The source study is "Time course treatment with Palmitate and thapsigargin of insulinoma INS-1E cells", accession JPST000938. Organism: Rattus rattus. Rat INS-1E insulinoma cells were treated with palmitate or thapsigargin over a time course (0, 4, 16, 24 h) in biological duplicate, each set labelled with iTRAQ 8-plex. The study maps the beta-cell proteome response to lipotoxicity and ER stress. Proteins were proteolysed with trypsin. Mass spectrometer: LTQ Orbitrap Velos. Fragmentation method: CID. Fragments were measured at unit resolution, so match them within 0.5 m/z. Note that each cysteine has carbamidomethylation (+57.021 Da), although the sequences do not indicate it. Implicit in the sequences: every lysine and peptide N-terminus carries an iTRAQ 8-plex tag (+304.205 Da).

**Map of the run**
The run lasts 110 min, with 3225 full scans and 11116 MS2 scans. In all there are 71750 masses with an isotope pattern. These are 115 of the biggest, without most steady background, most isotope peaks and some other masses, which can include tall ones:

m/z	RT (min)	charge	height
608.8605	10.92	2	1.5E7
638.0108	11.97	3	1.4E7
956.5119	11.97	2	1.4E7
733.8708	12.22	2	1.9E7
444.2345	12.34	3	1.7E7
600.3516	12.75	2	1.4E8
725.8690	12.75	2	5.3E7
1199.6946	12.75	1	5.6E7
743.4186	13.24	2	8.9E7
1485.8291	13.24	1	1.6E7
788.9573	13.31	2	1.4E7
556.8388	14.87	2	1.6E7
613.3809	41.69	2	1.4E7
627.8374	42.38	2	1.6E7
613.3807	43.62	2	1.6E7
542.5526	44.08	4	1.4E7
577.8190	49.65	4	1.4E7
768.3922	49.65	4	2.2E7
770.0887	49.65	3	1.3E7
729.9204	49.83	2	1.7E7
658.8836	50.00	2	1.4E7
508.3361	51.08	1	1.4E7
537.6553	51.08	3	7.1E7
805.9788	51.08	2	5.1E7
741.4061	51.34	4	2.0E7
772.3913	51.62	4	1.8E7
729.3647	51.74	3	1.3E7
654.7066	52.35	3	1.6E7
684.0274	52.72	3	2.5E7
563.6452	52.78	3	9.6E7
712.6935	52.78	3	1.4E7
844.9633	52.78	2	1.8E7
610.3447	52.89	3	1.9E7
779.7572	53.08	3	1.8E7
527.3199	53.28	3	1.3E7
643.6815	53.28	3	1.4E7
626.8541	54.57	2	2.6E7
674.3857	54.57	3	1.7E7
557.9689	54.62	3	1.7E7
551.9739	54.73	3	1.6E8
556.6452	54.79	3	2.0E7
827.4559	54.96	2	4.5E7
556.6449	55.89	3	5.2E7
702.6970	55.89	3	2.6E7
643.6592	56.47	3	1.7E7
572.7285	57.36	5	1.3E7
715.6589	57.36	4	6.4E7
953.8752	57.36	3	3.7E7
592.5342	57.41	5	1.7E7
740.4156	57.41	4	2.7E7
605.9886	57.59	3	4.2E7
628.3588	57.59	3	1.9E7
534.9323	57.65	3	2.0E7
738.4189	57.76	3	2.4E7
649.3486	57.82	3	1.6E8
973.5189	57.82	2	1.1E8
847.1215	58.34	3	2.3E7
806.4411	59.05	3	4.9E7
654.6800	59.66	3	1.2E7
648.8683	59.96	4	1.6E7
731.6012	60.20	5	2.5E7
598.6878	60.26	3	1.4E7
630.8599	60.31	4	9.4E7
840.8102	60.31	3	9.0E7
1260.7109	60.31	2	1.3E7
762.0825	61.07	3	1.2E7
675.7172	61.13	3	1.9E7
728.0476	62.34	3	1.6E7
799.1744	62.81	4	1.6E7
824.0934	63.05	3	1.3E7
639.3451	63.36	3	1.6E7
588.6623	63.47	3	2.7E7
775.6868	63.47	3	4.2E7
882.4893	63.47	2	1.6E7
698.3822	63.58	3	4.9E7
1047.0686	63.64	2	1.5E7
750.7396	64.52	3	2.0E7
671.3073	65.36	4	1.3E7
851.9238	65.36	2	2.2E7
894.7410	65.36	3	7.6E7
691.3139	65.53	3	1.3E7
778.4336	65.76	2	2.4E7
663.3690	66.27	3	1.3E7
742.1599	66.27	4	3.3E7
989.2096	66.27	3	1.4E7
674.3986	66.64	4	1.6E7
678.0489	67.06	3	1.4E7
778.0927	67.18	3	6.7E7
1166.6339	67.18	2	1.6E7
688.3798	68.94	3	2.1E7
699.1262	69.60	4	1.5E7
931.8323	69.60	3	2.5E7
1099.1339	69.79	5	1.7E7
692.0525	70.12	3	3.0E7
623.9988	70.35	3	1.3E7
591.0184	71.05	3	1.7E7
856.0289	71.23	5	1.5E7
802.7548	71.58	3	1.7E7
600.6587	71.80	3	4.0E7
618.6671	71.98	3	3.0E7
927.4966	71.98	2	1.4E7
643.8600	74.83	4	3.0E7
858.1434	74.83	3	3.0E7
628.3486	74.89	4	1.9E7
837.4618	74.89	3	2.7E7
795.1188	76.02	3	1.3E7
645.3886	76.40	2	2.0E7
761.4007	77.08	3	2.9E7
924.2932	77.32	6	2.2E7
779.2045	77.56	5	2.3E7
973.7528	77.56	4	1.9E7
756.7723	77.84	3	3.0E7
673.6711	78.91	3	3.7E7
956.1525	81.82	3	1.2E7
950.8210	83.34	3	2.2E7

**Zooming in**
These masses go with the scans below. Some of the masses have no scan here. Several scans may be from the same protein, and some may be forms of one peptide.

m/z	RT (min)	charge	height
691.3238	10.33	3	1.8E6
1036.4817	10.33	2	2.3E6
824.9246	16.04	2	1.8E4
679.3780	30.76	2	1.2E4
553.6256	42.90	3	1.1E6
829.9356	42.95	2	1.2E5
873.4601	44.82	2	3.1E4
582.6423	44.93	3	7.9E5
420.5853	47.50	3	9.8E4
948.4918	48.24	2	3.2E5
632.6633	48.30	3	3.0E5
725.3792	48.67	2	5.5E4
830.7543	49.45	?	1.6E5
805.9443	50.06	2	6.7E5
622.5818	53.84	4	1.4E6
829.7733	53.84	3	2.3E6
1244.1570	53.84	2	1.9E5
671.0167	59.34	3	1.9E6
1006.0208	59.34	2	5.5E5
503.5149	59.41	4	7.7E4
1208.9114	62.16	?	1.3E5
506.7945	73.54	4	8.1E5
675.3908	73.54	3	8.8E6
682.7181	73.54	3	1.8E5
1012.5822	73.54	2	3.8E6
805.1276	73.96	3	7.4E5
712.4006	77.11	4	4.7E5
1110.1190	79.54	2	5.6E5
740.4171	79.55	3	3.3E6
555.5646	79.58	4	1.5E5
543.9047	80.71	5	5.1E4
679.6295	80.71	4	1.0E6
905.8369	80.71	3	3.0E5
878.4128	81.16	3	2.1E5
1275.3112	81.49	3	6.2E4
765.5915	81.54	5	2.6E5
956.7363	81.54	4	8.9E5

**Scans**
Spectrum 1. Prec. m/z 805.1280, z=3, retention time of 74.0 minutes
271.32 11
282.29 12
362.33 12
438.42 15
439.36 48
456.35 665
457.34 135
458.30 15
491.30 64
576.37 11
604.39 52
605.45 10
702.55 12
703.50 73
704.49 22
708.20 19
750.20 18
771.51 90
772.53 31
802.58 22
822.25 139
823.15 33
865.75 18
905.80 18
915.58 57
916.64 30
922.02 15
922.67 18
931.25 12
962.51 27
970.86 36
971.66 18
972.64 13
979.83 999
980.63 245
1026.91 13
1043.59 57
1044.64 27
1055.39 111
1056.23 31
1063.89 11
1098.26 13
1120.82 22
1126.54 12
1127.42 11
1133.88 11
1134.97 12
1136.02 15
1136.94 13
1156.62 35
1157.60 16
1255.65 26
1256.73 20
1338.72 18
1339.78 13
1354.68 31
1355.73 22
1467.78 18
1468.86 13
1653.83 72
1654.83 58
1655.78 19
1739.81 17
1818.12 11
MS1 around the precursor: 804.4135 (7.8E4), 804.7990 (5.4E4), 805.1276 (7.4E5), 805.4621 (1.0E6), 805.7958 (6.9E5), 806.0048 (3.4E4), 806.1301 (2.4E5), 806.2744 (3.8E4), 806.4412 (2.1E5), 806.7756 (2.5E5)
Possible sequences: {"GEIVVIGATNRLDSIDPALR": 0.99}
Explained peaks: 456.35 y4, 771.51 y7, 962.51 y18^2, 491.30 b2, 604.39 b3, 703.50 b4, 802.58 b5, 915.58 b6, 1043.59 b8, 822.25 b13^2, 979.83 b16^2, 439.36 y4-NH3, 1055.39 b18-NH3^2, 457.34 y4 M+1, 605.45 b3 M+1, 704.49 b4 M+1, 772.53 y7 M+1, 916.64 b6 M+1, 1044.64 b8 M+1

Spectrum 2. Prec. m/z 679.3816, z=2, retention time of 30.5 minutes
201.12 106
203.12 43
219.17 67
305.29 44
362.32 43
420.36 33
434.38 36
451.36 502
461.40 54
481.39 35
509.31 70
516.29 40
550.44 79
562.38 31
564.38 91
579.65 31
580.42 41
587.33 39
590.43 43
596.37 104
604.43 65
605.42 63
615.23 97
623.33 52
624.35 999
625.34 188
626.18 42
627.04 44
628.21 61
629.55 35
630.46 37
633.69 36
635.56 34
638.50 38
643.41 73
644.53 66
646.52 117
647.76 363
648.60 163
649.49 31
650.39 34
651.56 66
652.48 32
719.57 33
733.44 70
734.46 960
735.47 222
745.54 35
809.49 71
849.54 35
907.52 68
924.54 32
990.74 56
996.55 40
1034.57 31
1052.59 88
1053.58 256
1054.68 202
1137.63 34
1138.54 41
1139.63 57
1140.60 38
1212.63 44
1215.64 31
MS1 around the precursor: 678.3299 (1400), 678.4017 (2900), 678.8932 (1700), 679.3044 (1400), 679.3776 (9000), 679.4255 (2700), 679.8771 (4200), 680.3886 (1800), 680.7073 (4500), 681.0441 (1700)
Possible sequences: {"GFDPGEK": 0.65}
Explained peaks: 451.36 y1, 580.42 y2, 734.46 y4, 849.54 y5, 996.55 y6, 362.32 b1, 509.31 b2, 624.35 b3, 907.52 b6, 434.38 y1-NH3, 562.38 y2-H2O, 481.39 a2, 596.37 a3, 625.34 b3 M+1, 735.47 y4 M+1

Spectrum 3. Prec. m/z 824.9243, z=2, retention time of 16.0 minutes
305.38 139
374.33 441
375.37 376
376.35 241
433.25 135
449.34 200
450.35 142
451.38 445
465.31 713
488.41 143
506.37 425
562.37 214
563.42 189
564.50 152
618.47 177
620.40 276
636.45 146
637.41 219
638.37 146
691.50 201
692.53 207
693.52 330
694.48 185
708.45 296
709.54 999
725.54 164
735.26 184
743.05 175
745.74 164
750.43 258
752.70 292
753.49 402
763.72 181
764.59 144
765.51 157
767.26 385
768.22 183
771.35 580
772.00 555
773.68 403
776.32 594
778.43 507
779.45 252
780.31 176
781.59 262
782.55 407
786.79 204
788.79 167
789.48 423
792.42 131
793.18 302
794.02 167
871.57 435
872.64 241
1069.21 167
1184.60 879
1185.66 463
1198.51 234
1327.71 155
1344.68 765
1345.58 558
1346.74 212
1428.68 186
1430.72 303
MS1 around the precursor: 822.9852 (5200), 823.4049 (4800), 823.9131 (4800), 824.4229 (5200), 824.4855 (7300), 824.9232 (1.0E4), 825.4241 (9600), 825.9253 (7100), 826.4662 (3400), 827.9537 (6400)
Possible sequences: {"CPTDYQEK": 0.99}
Explained peaks: 451.38 y1, 708.45 y3, 871.57 y4, 1184.60 y7, 465.31 b1, 562.37 b2, 778.43 b4, 1198.51 b7, 691.50 y3-NH3, 750.43 a4, 779.45 b4 M+1, 872.64 y4 M+1, 1185.66 y7 M+1

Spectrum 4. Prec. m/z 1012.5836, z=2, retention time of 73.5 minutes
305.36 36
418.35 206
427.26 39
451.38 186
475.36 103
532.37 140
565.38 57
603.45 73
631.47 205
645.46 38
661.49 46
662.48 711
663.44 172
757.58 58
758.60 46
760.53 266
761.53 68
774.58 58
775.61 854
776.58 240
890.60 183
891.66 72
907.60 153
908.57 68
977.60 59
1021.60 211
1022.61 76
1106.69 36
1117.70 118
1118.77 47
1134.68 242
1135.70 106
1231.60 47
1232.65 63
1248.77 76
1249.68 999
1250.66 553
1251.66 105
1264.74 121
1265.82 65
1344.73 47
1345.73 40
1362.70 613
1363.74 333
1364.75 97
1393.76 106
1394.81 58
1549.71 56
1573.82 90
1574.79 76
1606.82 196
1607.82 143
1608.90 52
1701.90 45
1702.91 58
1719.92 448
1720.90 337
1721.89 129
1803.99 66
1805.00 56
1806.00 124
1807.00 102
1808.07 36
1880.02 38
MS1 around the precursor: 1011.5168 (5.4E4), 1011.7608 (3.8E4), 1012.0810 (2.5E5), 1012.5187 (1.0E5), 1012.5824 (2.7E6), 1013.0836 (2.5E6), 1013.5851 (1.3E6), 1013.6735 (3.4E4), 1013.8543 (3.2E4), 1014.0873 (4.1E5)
Possible sequences: {"LGGVEFNIDLPNK": 0.99}
Explained peaks: 451.38 y1, 565.38 y2, 662.48 y3, 890.60 y5, 1117.70 y7, 1264.74 y8, 1393.76 y9, 1606.82 y12, 418.35 b1, 475.36 b2, 532.37 b3, 631.47 b4, 760.53 b5, 907.60 b6, 1021.60 b7, 1134.68 b8, 1249.68 b9, 1362.70 b10, 1573.82 b12, 645.46 y3-NH3, 757.58 y4-H2O, 1231.60 b9-H2O, 1232.65 b9-NH3, 1344.73 b10-H2O, 603.45 a4, 1106.69 a8, 775.61 y4 or y11^2, 663.44 y3 M+1, 761.53 b5 M+1, 891.66 y5 M+1, 908.57 b6 M+1, 1022.61 b7 M+1, 1118.77 y7 M+1, 1135.70 b8 M+1, 1250.66 b9 M+1, 1265.82 y8 M+1, 1363.74 b10 M+1, 1394.81 y9 M+1, 1574.79 b12 M+1, 1607.82 y12 M+1

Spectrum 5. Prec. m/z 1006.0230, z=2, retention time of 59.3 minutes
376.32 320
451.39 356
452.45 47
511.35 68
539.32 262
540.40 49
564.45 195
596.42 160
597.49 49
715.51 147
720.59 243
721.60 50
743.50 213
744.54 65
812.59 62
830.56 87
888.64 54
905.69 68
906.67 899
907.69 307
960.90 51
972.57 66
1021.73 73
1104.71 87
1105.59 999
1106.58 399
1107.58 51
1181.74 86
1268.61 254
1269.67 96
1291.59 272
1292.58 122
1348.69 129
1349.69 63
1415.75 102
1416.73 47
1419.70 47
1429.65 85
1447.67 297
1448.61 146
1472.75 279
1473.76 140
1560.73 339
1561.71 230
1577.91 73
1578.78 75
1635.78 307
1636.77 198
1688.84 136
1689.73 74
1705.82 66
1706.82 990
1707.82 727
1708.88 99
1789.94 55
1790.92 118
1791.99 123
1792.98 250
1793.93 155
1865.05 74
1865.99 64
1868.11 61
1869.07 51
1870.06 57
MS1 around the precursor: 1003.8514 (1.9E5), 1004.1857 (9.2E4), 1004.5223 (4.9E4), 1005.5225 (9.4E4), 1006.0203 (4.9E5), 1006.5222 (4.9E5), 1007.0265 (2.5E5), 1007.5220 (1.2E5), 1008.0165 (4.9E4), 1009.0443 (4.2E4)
Possible sequences: {"AYGFSCDGEGVLK": 0.99}
Explained peaks: 451.39 y1, 564.45 y2, 720.59 y4, 906.67 y6, 1021.73 y7, 1181.74 y8, 1268.61 y9, 1415.75 y10, 1472.75 y11, 1635.78 y12, 376.32 b1, 539.32 b2, 596.42 b3, 743.50 b4, 830.56 b5, 1105.59 b7, 1291.59 b9, 1348.69 b10, 1447.67 b11, 1560.73 b12, 888.64 y6-H2O, 812.59 b5-H2O, 972.57 b6-H2O, 1429.65 b11-H2O, 715.51 a4, 1419.70 a11, 452.45 y1 M+1, 540.40 b2 M+1, 597.49 b3 M+1, 721.60 y4 M+1, 744.54 b4 M+1, 907.69 y6 M+1, 1106.58 b7 M+1, 1269.67 y9 M+1, 1292.58 b9 M+1, 1349.69 b10 M+1, 1416.73 y10 M+1, 1448.61 b11 M+1, 1473.76 y11 M+1, 1561.71 b12 M+1, 1636.77 y12 M+1

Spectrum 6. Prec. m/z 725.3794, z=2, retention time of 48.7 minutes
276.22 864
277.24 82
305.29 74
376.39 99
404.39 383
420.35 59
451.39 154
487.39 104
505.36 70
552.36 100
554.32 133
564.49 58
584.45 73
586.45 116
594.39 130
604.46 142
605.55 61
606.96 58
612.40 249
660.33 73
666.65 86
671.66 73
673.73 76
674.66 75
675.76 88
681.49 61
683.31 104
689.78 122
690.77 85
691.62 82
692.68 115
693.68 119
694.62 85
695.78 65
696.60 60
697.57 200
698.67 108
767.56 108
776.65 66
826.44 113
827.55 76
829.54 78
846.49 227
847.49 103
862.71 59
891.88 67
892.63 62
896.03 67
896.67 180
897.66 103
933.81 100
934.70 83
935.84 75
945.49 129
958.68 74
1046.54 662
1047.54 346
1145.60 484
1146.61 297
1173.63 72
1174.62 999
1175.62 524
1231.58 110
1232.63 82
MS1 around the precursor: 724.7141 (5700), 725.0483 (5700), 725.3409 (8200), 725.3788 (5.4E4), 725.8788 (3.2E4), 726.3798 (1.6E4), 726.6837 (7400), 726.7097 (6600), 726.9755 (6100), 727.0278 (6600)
Possible sequences: {"VTVYEYDTR": 0.99}
Explained peaks: 276.22 y2, 554.32 y4, 683.31 y5, 846.49 y6, 945.49 y7, 1046.54 y8, 404.39 b1, 505.36 b2, 604.46 b3, 767.56 b4, 896.67 b5, 1174.62 b7, 829.54 y6-NH3, 487.39 b2-H2O, 586.45 b3-H2O, 376.39 a1, 605.55 b3 M+1, 847.49 y6 M+1, 897.66 b5 M+1, 1047.54 y8 M+1, 1175.62 b7 M+1

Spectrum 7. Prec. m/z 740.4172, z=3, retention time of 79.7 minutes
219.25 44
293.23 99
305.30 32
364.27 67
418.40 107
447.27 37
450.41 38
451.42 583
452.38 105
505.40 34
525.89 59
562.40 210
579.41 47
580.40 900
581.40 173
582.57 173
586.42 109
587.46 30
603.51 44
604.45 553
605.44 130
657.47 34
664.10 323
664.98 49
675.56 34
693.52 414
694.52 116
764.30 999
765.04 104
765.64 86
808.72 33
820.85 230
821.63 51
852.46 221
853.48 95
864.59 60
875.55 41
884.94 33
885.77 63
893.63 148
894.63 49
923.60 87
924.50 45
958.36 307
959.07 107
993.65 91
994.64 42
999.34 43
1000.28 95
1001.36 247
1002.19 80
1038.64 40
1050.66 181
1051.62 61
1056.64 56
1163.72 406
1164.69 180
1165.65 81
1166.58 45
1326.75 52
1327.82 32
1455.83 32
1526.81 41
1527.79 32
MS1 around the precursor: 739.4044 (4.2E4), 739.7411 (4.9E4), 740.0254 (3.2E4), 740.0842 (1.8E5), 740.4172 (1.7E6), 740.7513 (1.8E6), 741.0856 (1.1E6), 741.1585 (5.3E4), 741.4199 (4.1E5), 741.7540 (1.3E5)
Possible sequences: {"LSVPYEGLYEALEK": 0.99}
Explained peaks: 451.42 y1, 580.40 y2, 693.52 y3, 893.63 y5, 447.27 y5^2, 1056.64 y6, 808.72 y11^2, 418.40 b1, 505.40 b2, 604.45 b3, 864.59 b5, 993.65 b6, 1050.66 b7, 525.89 b7^2, 1163.72 b8, 582.57 b8^2, 1326.75 b9, 664.10 b9^2, 1455.83 b10, 1526.81 b11, 764.30 b11^2, 820.85 b12^2, 884.94 b13^2, 562.40 y2-H2O, 675.56 y3-H2O, 875.55 y5-H2O, 1038.64 y6-H2O, 586.42 b3-H2O, 452.38 y1 M+1, 581.40 y2 M+1, 587.46 b3-H2O M+1, 605.44 b3 M+1, 694.52 y3 M+1, 894.63 y5 M+1, 994.64 b6 M+1, 1051.62 b7 M+1, 1164.69 b8 M+1, 1327.82 b9 M+1, 1527.79 b11 M+1

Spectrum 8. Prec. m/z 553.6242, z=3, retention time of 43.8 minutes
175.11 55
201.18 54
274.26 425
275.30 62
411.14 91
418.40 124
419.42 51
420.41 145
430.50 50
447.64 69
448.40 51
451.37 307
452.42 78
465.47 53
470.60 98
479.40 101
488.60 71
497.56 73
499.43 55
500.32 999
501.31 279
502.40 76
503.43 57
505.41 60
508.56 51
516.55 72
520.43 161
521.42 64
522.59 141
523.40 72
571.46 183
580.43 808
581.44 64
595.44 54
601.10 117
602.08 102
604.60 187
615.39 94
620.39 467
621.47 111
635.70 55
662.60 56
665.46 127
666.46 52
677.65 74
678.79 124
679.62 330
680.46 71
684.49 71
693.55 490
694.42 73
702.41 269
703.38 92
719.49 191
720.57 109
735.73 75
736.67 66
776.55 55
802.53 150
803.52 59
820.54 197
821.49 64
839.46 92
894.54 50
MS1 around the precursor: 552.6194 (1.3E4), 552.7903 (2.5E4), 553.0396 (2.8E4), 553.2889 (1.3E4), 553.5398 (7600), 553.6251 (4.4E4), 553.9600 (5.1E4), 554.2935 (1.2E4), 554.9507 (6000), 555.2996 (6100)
Possible sequences: {"LSDVTHSDPEVR": 0.99}
Explained peaks: 175.11 y1, 274.26 y2, 500.32 y4, 615.39 y5, 702.41 y6, 839.46 y7, 420.41 y7^2, 520.43 y9^2, 418.40 b1, 505.41 b2, 620.39 b3, 719.49 b4, 820.54 b5, 479.40 b6^2, 580.43 b8^2, 693.55 b10^2, 802.53 b5-H2O, 571.46 b8-H2O^2, 470.60 b6-H2O^2 or y8^2, 501.31 y4 M+1, 703.38 y6 M+1, 720.57 b4 M+1, 803.52 b5-H2O M+1

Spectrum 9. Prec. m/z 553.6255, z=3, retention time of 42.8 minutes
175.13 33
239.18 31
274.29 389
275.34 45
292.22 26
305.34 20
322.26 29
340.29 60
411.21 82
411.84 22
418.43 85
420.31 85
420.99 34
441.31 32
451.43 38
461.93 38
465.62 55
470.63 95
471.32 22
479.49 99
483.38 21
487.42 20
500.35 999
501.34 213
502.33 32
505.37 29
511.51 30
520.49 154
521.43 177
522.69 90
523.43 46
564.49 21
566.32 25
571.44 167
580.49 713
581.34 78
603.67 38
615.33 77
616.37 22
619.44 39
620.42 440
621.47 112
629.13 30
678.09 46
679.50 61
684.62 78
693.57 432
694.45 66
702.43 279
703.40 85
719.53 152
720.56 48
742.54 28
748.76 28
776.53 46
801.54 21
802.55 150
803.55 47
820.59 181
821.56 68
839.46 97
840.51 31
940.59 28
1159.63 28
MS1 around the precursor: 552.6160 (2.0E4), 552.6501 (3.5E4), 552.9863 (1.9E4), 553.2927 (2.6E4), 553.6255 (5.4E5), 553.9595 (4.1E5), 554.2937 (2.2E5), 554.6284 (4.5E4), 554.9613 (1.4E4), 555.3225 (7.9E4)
The same precursor as scan 8. Shared peaks include scan 8's y1, y2, y4, y5, y6, y7, y7^2 and y9^2.
Possible sequences: {"LSDVTHSDPEVR": 0.99}
Explained peaks: 175.13 y1, 274.29 y2, 500.35 y4, 615.33 y5, 702.43 y6, 839.46 y7, 420.31 y7^2, 940.59 y8, 520.49 y9^2, 418.43 b1, 505.37 b2, 620.42 b3, 719.53 b4, 820.59 b5, 479.49 b6^2, 522.69 b7^2, 1159.63 b8, 580.49 b8^2, 629.13 b9^2, 693.57 b10^2, 483.38 y4-NH3, 487.42 b2-H2O, 802.55 b5-H2O, 571.44 b8-H2O^2, 411.21 y7-H2O^2 or b5^2, 470.63 b6-H2O^2 or y8^2, 501.34 y4 M+1, 616.37 y5 M+1, 703.40 y6 M+1, 720.56 b4 M+1, 803.55 b5-H2O M+1, 821.56 b5 M+1, 840.51 y7 M+1

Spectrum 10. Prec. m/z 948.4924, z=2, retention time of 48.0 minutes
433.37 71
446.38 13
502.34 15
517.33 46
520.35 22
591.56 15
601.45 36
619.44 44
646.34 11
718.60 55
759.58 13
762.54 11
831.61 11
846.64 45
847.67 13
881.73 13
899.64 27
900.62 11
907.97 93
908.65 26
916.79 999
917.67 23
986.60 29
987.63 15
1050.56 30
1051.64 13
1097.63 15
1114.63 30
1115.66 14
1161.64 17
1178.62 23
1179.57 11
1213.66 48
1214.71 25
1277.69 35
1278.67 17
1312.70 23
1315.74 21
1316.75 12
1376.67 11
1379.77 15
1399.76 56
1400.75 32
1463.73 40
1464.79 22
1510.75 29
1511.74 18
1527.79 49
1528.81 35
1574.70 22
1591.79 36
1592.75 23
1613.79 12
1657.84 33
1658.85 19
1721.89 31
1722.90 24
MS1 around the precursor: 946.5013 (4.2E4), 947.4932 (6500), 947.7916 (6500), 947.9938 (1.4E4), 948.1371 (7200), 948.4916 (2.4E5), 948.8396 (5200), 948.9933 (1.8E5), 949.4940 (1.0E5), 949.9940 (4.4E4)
Possible sequences: {"QSVVQSGM(+15.99)LEAGVDR": 0.99}
Explained peaks: 517.33 y5, 646.34 y6, 1050.56 y10, 1178.62 y11, 1277.69 y12, 1463.73 y14, 433.37 b1, 520.35 b2, 619.44 b3, 718.60 b4, 846.64 b5, 1379.77 b10, 1721.89 b14, 502.34 b2-H2O, 601.45 b3-H2O, 847.67 b5 M+1, 1051.64 y10 M+1, 1179.57 y11 M+1, 1278.67 y12 M+1, 1464.79 y14 M+1, 1722.90 b14 M+1

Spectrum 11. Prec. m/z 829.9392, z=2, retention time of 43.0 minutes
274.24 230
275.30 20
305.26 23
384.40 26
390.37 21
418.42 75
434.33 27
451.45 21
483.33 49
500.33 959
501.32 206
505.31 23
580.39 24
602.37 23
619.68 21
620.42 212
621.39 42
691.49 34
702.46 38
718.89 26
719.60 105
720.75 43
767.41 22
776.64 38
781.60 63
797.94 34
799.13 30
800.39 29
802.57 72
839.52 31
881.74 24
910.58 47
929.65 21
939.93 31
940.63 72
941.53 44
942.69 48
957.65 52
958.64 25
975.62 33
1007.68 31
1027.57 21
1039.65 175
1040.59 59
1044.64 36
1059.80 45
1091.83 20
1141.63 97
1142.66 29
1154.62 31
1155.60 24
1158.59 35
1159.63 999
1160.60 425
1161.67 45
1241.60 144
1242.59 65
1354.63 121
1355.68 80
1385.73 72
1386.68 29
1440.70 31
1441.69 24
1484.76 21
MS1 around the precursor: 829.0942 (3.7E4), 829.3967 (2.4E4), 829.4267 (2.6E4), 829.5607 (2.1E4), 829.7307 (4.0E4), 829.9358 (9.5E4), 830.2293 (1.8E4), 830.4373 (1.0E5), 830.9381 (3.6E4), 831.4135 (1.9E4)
The same neutral mass as scan 9, at another charge and at about the same time. The peaks in common include scan 9's b1, b2, b3, b4, b8, y2, y4 and y7.
Possible sequences: {"LSDVTHSDPEVR": 0.90}
Explained peaks: 274.24 y2, 500.33 y4, 839.52 y7, 1039.65 y9, 1154.62 y10, 1241.60 y11, 418.42 b1, 505.31 b2, 620.42 b3, 719.60 b4, 957.65 b6, 1044.64 b7, 1159.63 b8, 1385.73 b10, 1484.76 b11, 483.33 y4-NH3, 602.37 b3-H2O, 802.57 b5-H2O, 1141.63 b8-H2O, 390.37 a1, 691.49 a4, 501.32 y4 M+1, 720.75 b4 M+1, 958.64 b6 M+1, 1040.59 y9 M+1, 1142.66 b8-H2O M+1, 1155.60 y10 M+1, 1160.60 b8 M+1, 1242.59 y11 M+1, 1386.68 b10 M+1

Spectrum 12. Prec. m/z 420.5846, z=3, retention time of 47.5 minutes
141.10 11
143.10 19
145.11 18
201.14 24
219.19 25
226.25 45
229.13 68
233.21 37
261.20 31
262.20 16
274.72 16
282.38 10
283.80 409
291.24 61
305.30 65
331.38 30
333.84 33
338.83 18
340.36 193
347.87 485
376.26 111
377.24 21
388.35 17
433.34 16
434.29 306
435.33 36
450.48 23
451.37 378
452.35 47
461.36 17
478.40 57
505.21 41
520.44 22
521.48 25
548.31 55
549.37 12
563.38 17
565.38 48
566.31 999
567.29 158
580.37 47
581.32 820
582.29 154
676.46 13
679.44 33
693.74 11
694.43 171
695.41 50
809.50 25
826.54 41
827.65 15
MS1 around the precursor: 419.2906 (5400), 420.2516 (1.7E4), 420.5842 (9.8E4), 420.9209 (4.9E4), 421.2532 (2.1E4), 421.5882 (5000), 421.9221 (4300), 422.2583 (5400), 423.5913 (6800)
Possible sequences: {"YILDYLR": 0.25}
Explained peaks: 451.37 y3, 226.25 y3^2, 566.31 y4, 283.80 y4^2, 679.44 y5, 340.36 y5^2, 581.32 b2, 694.43 b3, 347.87 b3^2, 809.50 b4, 434.29 y3-NH3, 548.31 y4-H2O, 435.33 y3-NH3 M+1, 452.35 y3 M+1, 549.37 y4-H2O M+1, 567.29 y4 M+1, 582.29 b2 M+1, 695.41 b3 M+1

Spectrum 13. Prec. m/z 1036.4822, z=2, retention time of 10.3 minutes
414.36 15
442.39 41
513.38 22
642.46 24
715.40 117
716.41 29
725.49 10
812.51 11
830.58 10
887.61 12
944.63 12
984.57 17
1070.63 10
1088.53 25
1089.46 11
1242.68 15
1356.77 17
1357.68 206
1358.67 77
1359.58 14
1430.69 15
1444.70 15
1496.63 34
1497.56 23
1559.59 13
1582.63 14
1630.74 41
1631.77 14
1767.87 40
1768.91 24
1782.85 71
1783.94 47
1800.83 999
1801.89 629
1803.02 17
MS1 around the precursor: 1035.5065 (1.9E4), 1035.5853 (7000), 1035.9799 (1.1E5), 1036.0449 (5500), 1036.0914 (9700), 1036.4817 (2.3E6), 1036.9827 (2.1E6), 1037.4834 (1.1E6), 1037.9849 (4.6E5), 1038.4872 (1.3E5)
Possible sequences: {"HAETSGGSGPGDSGPSDPR": 0.99}
Explained peaks: 715.40 y7, 1630.74 y18, 442.39 b1, 513.38 b2, 642.46 b3, 1088.53 b9, 1357.68 b12, 1444.70 b13, 1800.83 b17, 725.49 b4-H2O, 1782.85 b17-H2O, 414.36 a1, 716.41 y7 M+1, 1089.46 b9 M+1, 1358.67 b12 M+1, 1631.77 y18 M+1, 1783.94 b17-H2O M+1, 1801.89 b17 M+1

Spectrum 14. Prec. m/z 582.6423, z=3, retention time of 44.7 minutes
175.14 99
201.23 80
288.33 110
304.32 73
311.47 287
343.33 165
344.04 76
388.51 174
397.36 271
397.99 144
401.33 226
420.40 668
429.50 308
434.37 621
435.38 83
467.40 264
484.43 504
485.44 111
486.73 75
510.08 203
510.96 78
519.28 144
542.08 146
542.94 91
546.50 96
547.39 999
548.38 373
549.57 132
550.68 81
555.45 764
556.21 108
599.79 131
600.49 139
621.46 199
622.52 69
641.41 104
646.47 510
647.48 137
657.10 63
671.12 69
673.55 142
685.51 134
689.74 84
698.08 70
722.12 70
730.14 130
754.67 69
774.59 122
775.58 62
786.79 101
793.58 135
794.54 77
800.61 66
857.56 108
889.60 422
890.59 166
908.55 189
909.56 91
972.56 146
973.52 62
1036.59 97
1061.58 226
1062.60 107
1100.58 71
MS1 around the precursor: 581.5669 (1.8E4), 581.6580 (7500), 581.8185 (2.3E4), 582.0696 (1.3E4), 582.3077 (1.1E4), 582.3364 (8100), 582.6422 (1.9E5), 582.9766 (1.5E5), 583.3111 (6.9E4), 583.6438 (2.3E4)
Possible sequences: {"EIVQDGDHM(+15.99)IIR": 0.99}
Explained peaks: 175.14 y1, 288.33 y2, 401.33 y3, 201.23 y3^2, 548.38 y4, 685.51 y5, 343.33 y5^2, 800.61 y6, 857.56 y7, 429.50 y7^2, 972.56 y8, 486.73 y8^2, 1100.58 y9, 600.49 y10^2, 657.10 y11^2, 434.37 b1, 547.39 b2, 646.47 b3, 774.59 b4, 889.60 b5, 1061.58 b7, 599.79 b8^2, 673.55 b9^2, 730.14 b10^2, 786.79 b11^2, 420.40 y7-H2O^2, 435.38 b1 M+1, 549.57 y4 M+1, 647.48 b3 M+1, 775.58 b4 M+1, 890.59 b5 M+1, 973.52 y8 M+1, 1062.60 b7 M+1

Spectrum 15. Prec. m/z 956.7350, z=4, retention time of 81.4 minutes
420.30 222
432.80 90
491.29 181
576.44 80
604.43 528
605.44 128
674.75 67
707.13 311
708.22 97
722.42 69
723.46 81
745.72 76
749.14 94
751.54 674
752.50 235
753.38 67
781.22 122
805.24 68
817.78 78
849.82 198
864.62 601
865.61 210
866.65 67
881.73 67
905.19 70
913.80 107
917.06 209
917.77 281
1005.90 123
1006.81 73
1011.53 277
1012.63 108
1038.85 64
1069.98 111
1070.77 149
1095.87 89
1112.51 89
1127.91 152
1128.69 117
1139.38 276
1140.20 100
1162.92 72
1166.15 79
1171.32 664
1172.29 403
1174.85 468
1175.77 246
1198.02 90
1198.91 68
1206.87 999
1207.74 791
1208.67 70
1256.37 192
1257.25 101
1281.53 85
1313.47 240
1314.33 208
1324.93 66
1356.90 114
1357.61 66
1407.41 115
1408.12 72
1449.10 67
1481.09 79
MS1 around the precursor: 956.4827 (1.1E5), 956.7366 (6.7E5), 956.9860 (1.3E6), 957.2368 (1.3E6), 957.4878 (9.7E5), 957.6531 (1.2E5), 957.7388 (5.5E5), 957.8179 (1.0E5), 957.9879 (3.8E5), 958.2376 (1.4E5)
Possible sequences: {"DAIFIM(+15.99)TSNVASDEIAQHALQLRQEALEM(+15.99)SR": 0.99}
Explained peaks: 722.42 y6, 745.72 y12^2, 849.82 y14^2, 913.80 y15^2, 1005.90 y17^2, 1069.98 y18^2, 1127.91 y19^2, 1171.32 y20^2, 1206.87 y21^2, 1256.37 y22^2, 1313.47 y23^2, 1356.90 y24^2, 1407.41 y25^2, 1481.09 y26^2, 420.30 b1, 491.29 b2, 604.43 b3, 751.54 b4, 864.62 b5, 1011.53 b6, 1112.51 b7, 707.13 b10^2, 1139.38 b28^3, 576.44 a3, 723.46 a4, 781.22 y13^2 or y20^3, 605.44 b3 M+1, 752.50 b4 M+1, 865.61 b5 M+1, 1012.63 b6 M+1

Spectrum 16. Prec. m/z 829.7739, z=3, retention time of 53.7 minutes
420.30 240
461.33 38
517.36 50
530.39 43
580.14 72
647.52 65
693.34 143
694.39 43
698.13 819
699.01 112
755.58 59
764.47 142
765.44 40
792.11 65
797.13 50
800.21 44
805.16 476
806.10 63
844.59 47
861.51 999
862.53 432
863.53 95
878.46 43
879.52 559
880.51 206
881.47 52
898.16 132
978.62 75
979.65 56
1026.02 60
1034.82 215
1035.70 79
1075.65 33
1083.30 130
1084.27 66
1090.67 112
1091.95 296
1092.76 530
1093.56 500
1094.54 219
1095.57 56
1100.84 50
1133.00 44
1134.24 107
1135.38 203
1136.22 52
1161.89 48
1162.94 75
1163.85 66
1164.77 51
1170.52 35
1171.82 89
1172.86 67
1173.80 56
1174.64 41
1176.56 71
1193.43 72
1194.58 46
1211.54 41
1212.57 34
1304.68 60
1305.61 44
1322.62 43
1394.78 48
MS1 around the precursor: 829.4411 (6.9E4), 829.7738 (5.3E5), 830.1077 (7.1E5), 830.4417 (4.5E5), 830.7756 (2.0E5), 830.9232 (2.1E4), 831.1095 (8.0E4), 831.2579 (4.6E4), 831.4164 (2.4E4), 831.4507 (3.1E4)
Possible sequences: {"DCLADVDTKPAYQNLR": 0.99}
Explained peaks: 530.39 y4, 861.51 y7, 647.52 y8^2, 1394.78 y9, 698.13 y9^2, 755.58 y10^2, 805.16 y11^2, 420.30 b1, 879.52 b5, 978.62 b6, 1100.84 b14^2, 1075.65 b7-H2O, 1176.56 b8-H2O, 693.34 y5 or b3, 764.47 y6 or b4, 898.16 y13^2 or b11^2, 1034.82 y15^2 or b13-H2O^2, 1091.95 b14-H2O^2 or b14-NH3^2, 880.51 b5 M+1

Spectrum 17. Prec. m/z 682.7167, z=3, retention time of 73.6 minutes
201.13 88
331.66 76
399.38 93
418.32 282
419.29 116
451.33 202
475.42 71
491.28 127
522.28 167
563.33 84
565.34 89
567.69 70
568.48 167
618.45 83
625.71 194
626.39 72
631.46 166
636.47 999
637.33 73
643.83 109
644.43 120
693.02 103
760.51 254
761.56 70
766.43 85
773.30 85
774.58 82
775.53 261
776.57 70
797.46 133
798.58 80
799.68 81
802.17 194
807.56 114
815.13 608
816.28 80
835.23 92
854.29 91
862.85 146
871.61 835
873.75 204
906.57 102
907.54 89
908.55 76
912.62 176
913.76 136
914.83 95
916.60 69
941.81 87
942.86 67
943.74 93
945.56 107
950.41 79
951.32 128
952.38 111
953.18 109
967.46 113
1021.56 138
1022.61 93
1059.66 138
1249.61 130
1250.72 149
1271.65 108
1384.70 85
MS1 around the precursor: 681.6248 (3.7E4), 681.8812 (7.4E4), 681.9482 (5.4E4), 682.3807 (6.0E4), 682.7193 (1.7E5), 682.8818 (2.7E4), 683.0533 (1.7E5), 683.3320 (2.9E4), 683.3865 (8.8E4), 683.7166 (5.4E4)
Against scan 4, this peptide measures about 21.98 Da heavier. Recurring here: scan 4's b1, b2, b4, b5, b7, y1 and y2. Moved by the same mass: that scan's b9 to 1271.65, b10 to 1384.70, y5 to 912.62.
Possible sequences: {"LGGVEFNIDLPNK, carrying a sodium ion in place of a proton (+21.982 Da) at an undetermined site": 0.90}
Explained peaks: 451.33 y1, 565.34 y2, 331.66 y3^2, 775.53 y4, 912.62 y5, 643.83 y8^2, 815.13 y12^2, 418.32 b1, 475.42 b2, 631.46 b4, 760.51 b5, 1021.56 b7, 567.69 b8^2, 1271.65 b9, 636.47 b9^2, 1384.70 b10, 693.02 b10^2, 761.56 b5 M+1, 776.57 y4 M+1, 1022.61 b7 M+1

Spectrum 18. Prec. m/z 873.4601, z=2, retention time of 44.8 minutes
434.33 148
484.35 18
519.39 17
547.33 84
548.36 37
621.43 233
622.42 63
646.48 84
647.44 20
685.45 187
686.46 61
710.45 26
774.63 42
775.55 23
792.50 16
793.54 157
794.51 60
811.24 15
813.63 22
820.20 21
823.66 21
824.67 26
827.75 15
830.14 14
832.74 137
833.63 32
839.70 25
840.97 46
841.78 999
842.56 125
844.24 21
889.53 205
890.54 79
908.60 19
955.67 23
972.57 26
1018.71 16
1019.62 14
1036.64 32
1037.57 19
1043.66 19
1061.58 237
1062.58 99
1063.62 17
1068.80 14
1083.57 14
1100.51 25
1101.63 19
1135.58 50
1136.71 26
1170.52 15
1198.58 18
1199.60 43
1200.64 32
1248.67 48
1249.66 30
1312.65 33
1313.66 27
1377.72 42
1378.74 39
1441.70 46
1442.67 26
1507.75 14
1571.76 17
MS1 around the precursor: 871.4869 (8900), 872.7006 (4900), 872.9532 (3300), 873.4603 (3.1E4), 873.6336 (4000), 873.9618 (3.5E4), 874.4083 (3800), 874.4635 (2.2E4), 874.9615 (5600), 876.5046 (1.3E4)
Same neutral mass as scan 14, at another charge and at about the same time. The peaks in common include scan 14's b3, b4, b5, b7, y4, y5, y8 and y9.
Possible sequences: {"EIVQDGDHM(+15.99)IIR": 0.99}
Explained peaks: 548.36 y4, 685.45 y5, 972.57 y8, 1100.51 y9, 1199.60 y10, 1312.65 y11, 434.33 b1, 547.33 b2, 646.48 b3, 774.63 b4, 889.53 b5, 1061.58 b7, 1441.70 b10-NH3, 519.39 a2, 647.44 b3 M+1, 686.46 y5 M+1, 775.55 b4 M+1, 890.54 b5 M+1, 1062.58 b7 M+1, 1101.63 y9 M+1, 1200.64 y10 M+1, 1313.66 y11 M+1, 1442.67 b10-NH3 M+1

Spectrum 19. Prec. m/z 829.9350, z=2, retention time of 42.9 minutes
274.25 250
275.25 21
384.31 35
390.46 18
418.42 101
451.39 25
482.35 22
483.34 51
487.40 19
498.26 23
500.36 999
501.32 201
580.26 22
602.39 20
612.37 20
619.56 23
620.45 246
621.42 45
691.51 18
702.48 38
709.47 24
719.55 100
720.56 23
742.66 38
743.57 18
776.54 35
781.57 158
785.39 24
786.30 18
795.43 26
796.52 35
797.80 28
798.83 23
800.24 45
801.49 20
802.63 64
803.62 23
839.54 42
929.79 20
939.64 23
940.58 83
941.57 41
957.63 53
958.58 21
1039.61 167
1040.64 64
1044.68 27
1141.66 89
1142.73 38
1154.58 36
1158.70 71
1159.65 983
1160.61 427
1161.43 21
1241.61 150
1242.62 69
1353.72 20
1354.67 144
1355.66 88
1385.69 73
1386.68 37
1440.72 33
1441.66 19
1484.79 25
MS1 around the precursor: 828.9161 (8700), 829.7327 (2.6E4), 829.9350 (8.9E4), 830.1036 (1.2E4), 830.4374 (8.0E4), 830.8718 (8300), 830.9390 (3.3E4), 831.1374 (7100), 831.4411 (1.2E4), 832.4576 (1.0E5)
Same neutral mass as scan 9, in a different charge state and at about the same time. The peaks in common include that scan's b3, b4, b8, y2, y4, y6, y7 and y8.
Possible sequences: {"LSDVTHSDPEVR": 0.99}
Explained peaks: 274.25 y2, 500.36 y4, 702.48 y6, 839.54 y7, 940.58 y8, 1039.61 y9, 1154.58 y10, 1241.61 y11, 418.42 b1, 620.45 b3, 719.55 b4, 957.63 b6, 1044.68 b7, 1159.65 b8, 1385.69 b10, 1484.79 b11, 482.35 y4-H2O, 483.34 y4-NH3, 487.40 b2-H2O, 602.39 b3-H2O, 802.63 b5-H2O, 939.64 b6-H2O, 1141.66 b8-H2O, 390.46 a1, 691.51 a4, 501.32 y4 M+1, 720.56 b4 M+1, 803.62 b5-H2O M+1, 941.57 y8 M+1, 958.58 b6 M+1, 1040.64 y9 M+1, 1142.73 b8-H2O M+1, 1160.61 b8 M+1, 1242.62 y11 M+1, 1386.68 b10 M+1

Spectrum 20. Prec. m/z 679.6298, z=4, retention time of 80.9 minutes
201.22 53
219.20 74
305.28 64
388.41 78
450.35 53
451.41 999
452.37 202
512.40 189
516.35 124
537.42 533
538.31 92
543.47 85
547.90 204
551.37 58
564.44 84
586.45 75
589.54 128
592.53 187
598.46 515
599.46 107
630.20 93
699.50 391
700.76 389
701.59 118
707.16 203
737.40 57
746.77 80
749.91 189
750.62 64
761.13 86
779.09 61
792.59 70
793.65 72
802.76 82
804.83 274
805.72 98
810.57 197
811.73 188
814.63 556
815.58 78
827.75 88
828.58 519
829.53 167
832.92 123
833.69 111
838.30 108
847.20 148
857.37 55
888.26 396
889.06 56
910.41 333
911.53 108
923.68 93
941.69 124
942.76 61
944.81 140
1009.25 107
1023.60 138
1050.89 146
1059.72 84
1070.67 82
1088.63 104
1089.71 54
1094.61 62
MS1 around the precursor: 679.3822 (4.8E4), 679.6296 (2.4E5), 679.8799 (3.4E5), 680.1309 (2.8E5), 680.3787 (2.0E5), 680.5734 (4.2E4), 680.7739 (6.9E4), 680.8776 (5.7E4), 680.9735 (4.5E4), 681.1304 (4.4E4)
Possible sequences: {"M(+15.99)VDDELATKFLETFK": 0.99}
Explained peaks: 451.41 y1, 598.46 y2, 699.50 y3, 828.58 y4, 941.69 y5, 1088.63 y6, 761.13 y7^2, 847.20 y9^2, 551.37 b2, 910.41 b5, 1023.60 b6, 1094.61 b7, 547.90 b7^2, 814.63 b9^2, 888.26 b10^2, 944.81 b11^2, 1009.25 b12^2, 1059.72 b13^2, 810.57 y4-H2O, 923.68 y5-H2O, 1070.67 y6-H2O, 802.76 y8-H2O^2, 589.54 b8-H2O^2, 1050.89 b13-H2O^2, 599.46 y2 M+1, 829.53 y4 M+1, 911.53 b5 M+1, 942.76 y5 M+1, 1089.71 y6 M+1

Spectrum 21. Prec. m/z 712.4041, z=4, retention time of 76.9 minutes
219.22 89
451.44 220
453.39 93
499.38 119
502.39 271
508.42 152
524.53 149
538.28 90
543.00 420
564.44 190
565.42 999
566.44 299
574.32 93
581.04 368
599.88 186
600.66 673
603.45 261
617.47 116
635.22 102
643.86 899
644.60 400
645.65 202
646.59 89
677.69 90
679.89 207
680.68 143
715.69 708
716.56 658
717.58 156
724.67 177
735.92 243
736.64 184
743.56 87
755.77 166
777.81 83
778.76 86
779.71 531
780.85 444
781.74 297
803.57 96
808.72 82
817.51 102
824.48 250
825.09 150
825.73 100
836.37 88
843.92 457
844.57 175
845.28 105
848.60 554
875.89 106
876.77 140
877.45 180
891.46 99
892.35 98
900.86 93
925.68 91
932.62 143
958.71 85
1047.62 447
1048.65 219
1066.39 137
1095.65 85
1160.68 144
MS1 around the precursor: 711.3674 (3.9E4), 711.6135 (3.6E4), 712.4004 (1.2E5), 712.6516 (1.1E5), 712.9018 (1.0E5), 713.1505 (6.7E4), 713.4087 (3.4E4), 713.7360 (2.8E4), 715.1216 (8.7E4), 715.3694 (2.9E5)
Possible sequences: {"ANLISEDIESAISDSKGGK": 0.99}
Explained peaks: 451.44 y1, 508.42 y2, 565.42 y3, 499.38 y4^2, 543.00 y5^2, 643.86 y7^2, 735.92 y9^2, 779.71 y10^2, 843.92 y11^2, 900.86 y12^2, 1066.39 y15^2, 603.45 b3, 803.57 b5, 932.62 b6, 1047.62 b7, 1160.68 b8, 581.04 b8^2, 724.67 b11^2, 925.68 b15^2, 679.89 b10-H2O^2, 715.69 b11-H2O^2, 600.66 y6^2 or y12^3, 824.48 b13^2 or y18^3, 566.44 y3 M+1, 1048.65 b7 M+1

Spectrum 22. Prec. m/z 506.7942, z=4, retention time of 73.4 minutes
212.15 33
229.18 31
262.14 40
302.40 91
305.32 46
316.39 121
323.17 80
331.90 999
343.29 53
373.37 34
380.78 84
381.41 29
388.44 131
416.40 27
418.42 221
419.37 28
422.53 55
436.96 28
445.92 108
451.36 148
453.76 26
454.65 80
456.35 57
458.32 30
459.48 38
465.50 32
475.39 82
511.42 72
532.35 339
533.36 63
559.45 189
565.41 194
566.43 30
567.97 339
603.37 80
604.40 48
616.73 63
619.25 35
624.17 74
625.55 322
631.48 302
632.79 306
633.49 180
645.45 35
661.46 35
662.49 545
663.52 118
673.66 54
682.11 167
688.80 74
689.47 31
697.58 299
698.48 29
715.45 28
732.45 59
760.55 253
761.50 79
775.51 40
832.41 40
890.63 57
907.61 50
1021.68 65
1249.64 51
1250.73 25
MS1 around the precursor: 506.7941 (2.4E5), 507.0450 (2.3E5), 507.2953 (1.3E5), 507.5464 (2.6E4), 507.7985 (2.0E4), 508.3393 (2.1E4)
The same neutral mass as scan 4, at another charge and at about the same time. The peaks in common include that scan's b5, b6, b7, b9, y1, y2, y3 and y5.
Possible sequences: {"LGGVEFNIDLPNK": 0.99}
Explained peaks: 451.36 y1, 565.41 y2, 662.49 y3, 331.90 y3^2, 388.44 y4^2, 890.63 y5, 559.45 y7^2, 632.79 y8^2, 697.58 y9^2, 418.42 b1, 475.39 b2, 532.35 b3, 631.48 b4, 316.39 b4^2, 760.55 b5, 380.78 b5^2, 907.61 b6, 1021.68 b7, 511.42 b7^2, 567.97 b8^2, 1249.64 b9, 625.55 b9^2, 682.11 b10^2, 645.45 y3-NH3, 419.37 b1 M+1, 533.36 b3 M+1, 566.43 y2 M+1, 663.52 y3 M+1, 761.50 b5 M+1, 1250.73 b9 M+1

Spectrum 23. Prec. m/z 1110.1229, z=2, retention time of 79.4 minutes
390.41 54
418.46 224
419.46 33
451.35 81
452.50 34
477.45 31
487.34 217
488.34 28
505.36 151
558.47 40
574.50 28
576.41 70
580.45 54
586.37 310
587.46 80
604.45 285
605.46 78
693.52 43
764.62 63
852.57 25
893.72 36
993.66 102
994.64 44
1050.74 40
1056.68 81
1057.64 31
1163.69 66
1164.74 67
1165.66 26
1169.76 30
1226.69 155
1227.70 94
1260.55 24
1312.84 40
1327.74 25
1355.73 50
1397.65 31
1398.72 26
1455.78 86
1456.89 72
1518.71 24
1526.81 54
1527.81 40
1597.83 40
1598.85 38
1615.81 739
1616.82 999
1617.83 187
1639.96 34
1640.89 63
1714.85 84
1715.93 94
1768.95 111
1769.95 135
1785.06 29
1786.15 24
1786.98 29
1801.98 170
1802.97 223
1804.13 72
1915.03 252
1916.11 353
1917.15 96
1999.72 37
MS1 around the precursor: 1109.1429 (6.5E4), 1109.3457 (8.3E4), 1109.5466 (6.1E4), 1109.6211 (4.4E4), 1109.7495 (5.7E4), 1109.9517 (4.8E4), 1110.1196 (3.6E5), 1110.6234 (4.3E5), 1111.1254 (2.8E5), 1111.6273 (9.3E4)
Same neutral mass as scan 7, at another charge and at about the same time. Shared peaks include scan 7's b8, b10, b11, y1, y2, y3, y5 and y6.
Possible sequences: {"LSVPYEGLYEALEK": 0.99}
Explained peaks: 451.35 y1, 580.45 y2, 693.52 y3, 764.62 y4, 893.72 y5, 1056.68 y6, 1169.76 y7, 1226.69 y8, 1355.73 y9, 1518.71 y10, 1615.81 y11, 1714.85 y12, 1801.98 y13, 418.46 b1, 505.36 b2, 604.45 b3, 993.66 b6, 1050.74 b7, 1163.69 b8, 1455.78 b10, 1526.81 b11, 1639.96 b12, 1768.95 b13, 1597.83 y11-H2O, 1785.06 y13-NH3, 487.34 b2-H2O, 586.37 b3-H2O, 390.41 a1, 477.45 a2, 576.41 a3, 419.46 b1 M+1, 452.50 y1 M+1, 587.46 b3-H2O M+1, 605.46 b3 M+1, 994.64 b6 M+1, 1057.64 y6 M+1, 1227.70 y8 M+1, 1456.89 b10 M+1, 1527.81 b11 M+1, 1715.93 y12 M+1, 1769.95 b13 M+1, 1786.15 y13-NH3 M+1, 1802.97 y13 M+1

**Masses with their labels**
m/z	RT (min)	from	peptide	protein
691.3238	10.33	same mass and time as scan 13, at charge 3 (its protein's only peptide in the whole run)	HAETSGGSGPGDSGPSDPR	Zc3h4 (rests on one peptide)
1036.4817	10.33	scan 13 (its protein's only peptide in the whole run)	HAETSGGSGPGDSGPSDPR	Zc3h4 (rests on one peptide)
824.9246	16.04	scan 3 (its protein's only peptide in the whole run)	CPTDYQEK	Lmbrd2 (rests on one peptide)
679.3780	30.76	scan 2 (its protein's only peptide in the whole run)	GFDPGEK (uncertain)	Adnp2, if the peptide is right (rests on one peptide)
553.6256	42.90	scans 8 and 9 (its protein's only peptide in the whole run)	LSDVTHSDPEVR	Heatr6 (rests on one peptide)
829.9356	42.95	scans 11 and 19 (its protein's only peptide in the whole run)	LSDVTHSDPEVR	Heatr6 (rests on one peptide)
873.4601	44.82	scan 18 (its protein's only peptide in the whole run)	EIVQDGDHM(+15.99)IIR	Rbp1 (rests on one peptide)
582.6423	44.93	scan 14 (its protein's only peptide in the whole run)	EIVQDGDHM(+15.99)IIR	Rbp1 (rests on one peptide)
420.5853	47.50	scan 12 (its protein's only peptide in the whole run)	YILDYLR (only a guess)	Kctd16, if the peptide is right (rests on one peptide)
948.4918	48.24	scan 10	QSVVQSGM(+15.99)LEAGVDR	Bod1
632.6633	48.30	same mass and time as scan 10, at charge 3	QSVVQSGM(+15.99)LEAGVDR	Bod1
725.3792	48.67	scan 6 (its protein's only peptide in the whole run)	VTVYEYDTR	Kbtbd7 (rests on one peptide)
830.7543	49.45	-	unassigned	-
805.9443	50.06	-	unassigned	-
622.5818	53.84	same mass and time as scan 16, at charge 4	DCLADVDTKPAYQNLR	Bod1
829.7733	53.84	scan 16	DCLADVDTKPAYQNLR	Bod1
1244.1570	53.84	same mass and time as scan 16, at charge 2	DCLADVDTKPAYQNLR	Bod1
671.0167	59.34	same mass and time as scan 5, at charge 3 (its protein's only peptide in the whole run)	AYGFSCDGEGVLK	Grcc10 (rests on one peptide)
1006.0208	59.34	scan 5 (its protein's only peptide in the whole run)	AYGFSCDGEGVLK	Grcc10 (rests on one peptide)
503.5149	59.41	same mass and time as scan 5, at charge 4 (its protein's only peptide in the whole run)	AYGFSCDGEGVLK	Grcc10 (rests on one peptide)
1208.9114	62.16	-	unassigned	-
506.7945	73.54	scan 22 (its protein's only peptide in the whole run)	LGGVEFNIDLPNK	Atox1 (rests on one peptide)
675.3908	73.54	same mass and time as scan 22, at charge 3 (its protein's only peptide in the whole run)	LGGVEFNIDLPNK	Atox1 (rests on one peptide)
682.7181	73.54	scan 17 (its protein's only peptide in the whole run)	LGGVEFNIDLPNK and a sodium ion in place of a proton (+21.982 Da), position not fixed by the fragments	Atox1 (rests on one peptide)
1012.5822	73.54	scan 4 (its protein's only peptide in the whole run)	LGGVEFNIDLPNK	Atox1 (rests on one peptide)
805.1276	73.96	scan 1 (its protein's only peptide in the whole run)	GEIVVIGATNRLDSIDPALR	Atad2 (rests on one peptide)
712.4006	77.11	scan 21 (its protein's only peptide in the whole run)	ANLISEDIESAISDSKGGK	Eps8 (rests on one peptide)
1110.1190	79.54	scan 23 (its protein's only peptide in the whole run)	LSVPYEGLYEALEK	Pcsk1 (rests on one peptide)
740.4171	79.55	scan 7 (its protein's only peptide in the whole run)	LSVPYEGLYEALEK	Pcsk1 (rests on one peptide)
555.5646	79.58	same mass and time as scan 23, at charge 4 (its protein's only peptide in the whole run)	LSVPYEGLYEALEK	Pcsk1 (rests on one peptide)
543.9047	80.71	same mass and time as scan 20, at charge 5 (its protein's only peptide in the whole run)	M(+15.99)VDDELATKFLETFK	Pdhx (rests on one peptide)
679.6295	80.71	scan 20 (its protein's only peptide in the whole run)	M(+15.99)VDDELATKFLETFK	Pdhx (rests on one peptide)
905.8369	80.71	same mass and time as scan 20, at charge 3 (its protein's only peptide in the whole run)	M(+15.99)VDDELATKFLETFK	Pdhx (rests on one peptide)
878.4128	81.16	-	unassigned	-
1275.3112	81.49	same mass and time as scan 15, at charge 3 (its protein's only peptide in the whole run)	DAIFIM(+15.99)TSNVASDEIAQHALQLRQEALEM(+15.99)SR	Clpb (rests on one peptide)
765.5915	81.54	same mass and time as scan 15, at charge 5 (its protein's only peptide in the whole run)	DAIFIM(+15.99)TSNVASDEIAQHALQLRQEALEM(+15.99)SR	Clpb (rests on one peptide)
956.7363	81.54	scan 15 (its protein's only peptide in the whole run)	DAIFIM(+15.99)TSNVASDEIAQHALQLRQEALEM(+15.99)SR	Clpb (rests on one peptide)

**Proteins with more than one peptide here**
- Scans 10 and 16: 2 peptides of Biorientation of chromosomes in cell division protein 1 (Bod1, Q6AYJ2, Rattus norvegicus). These scans cover residues 59-74 and 105-119 of its 173 residues.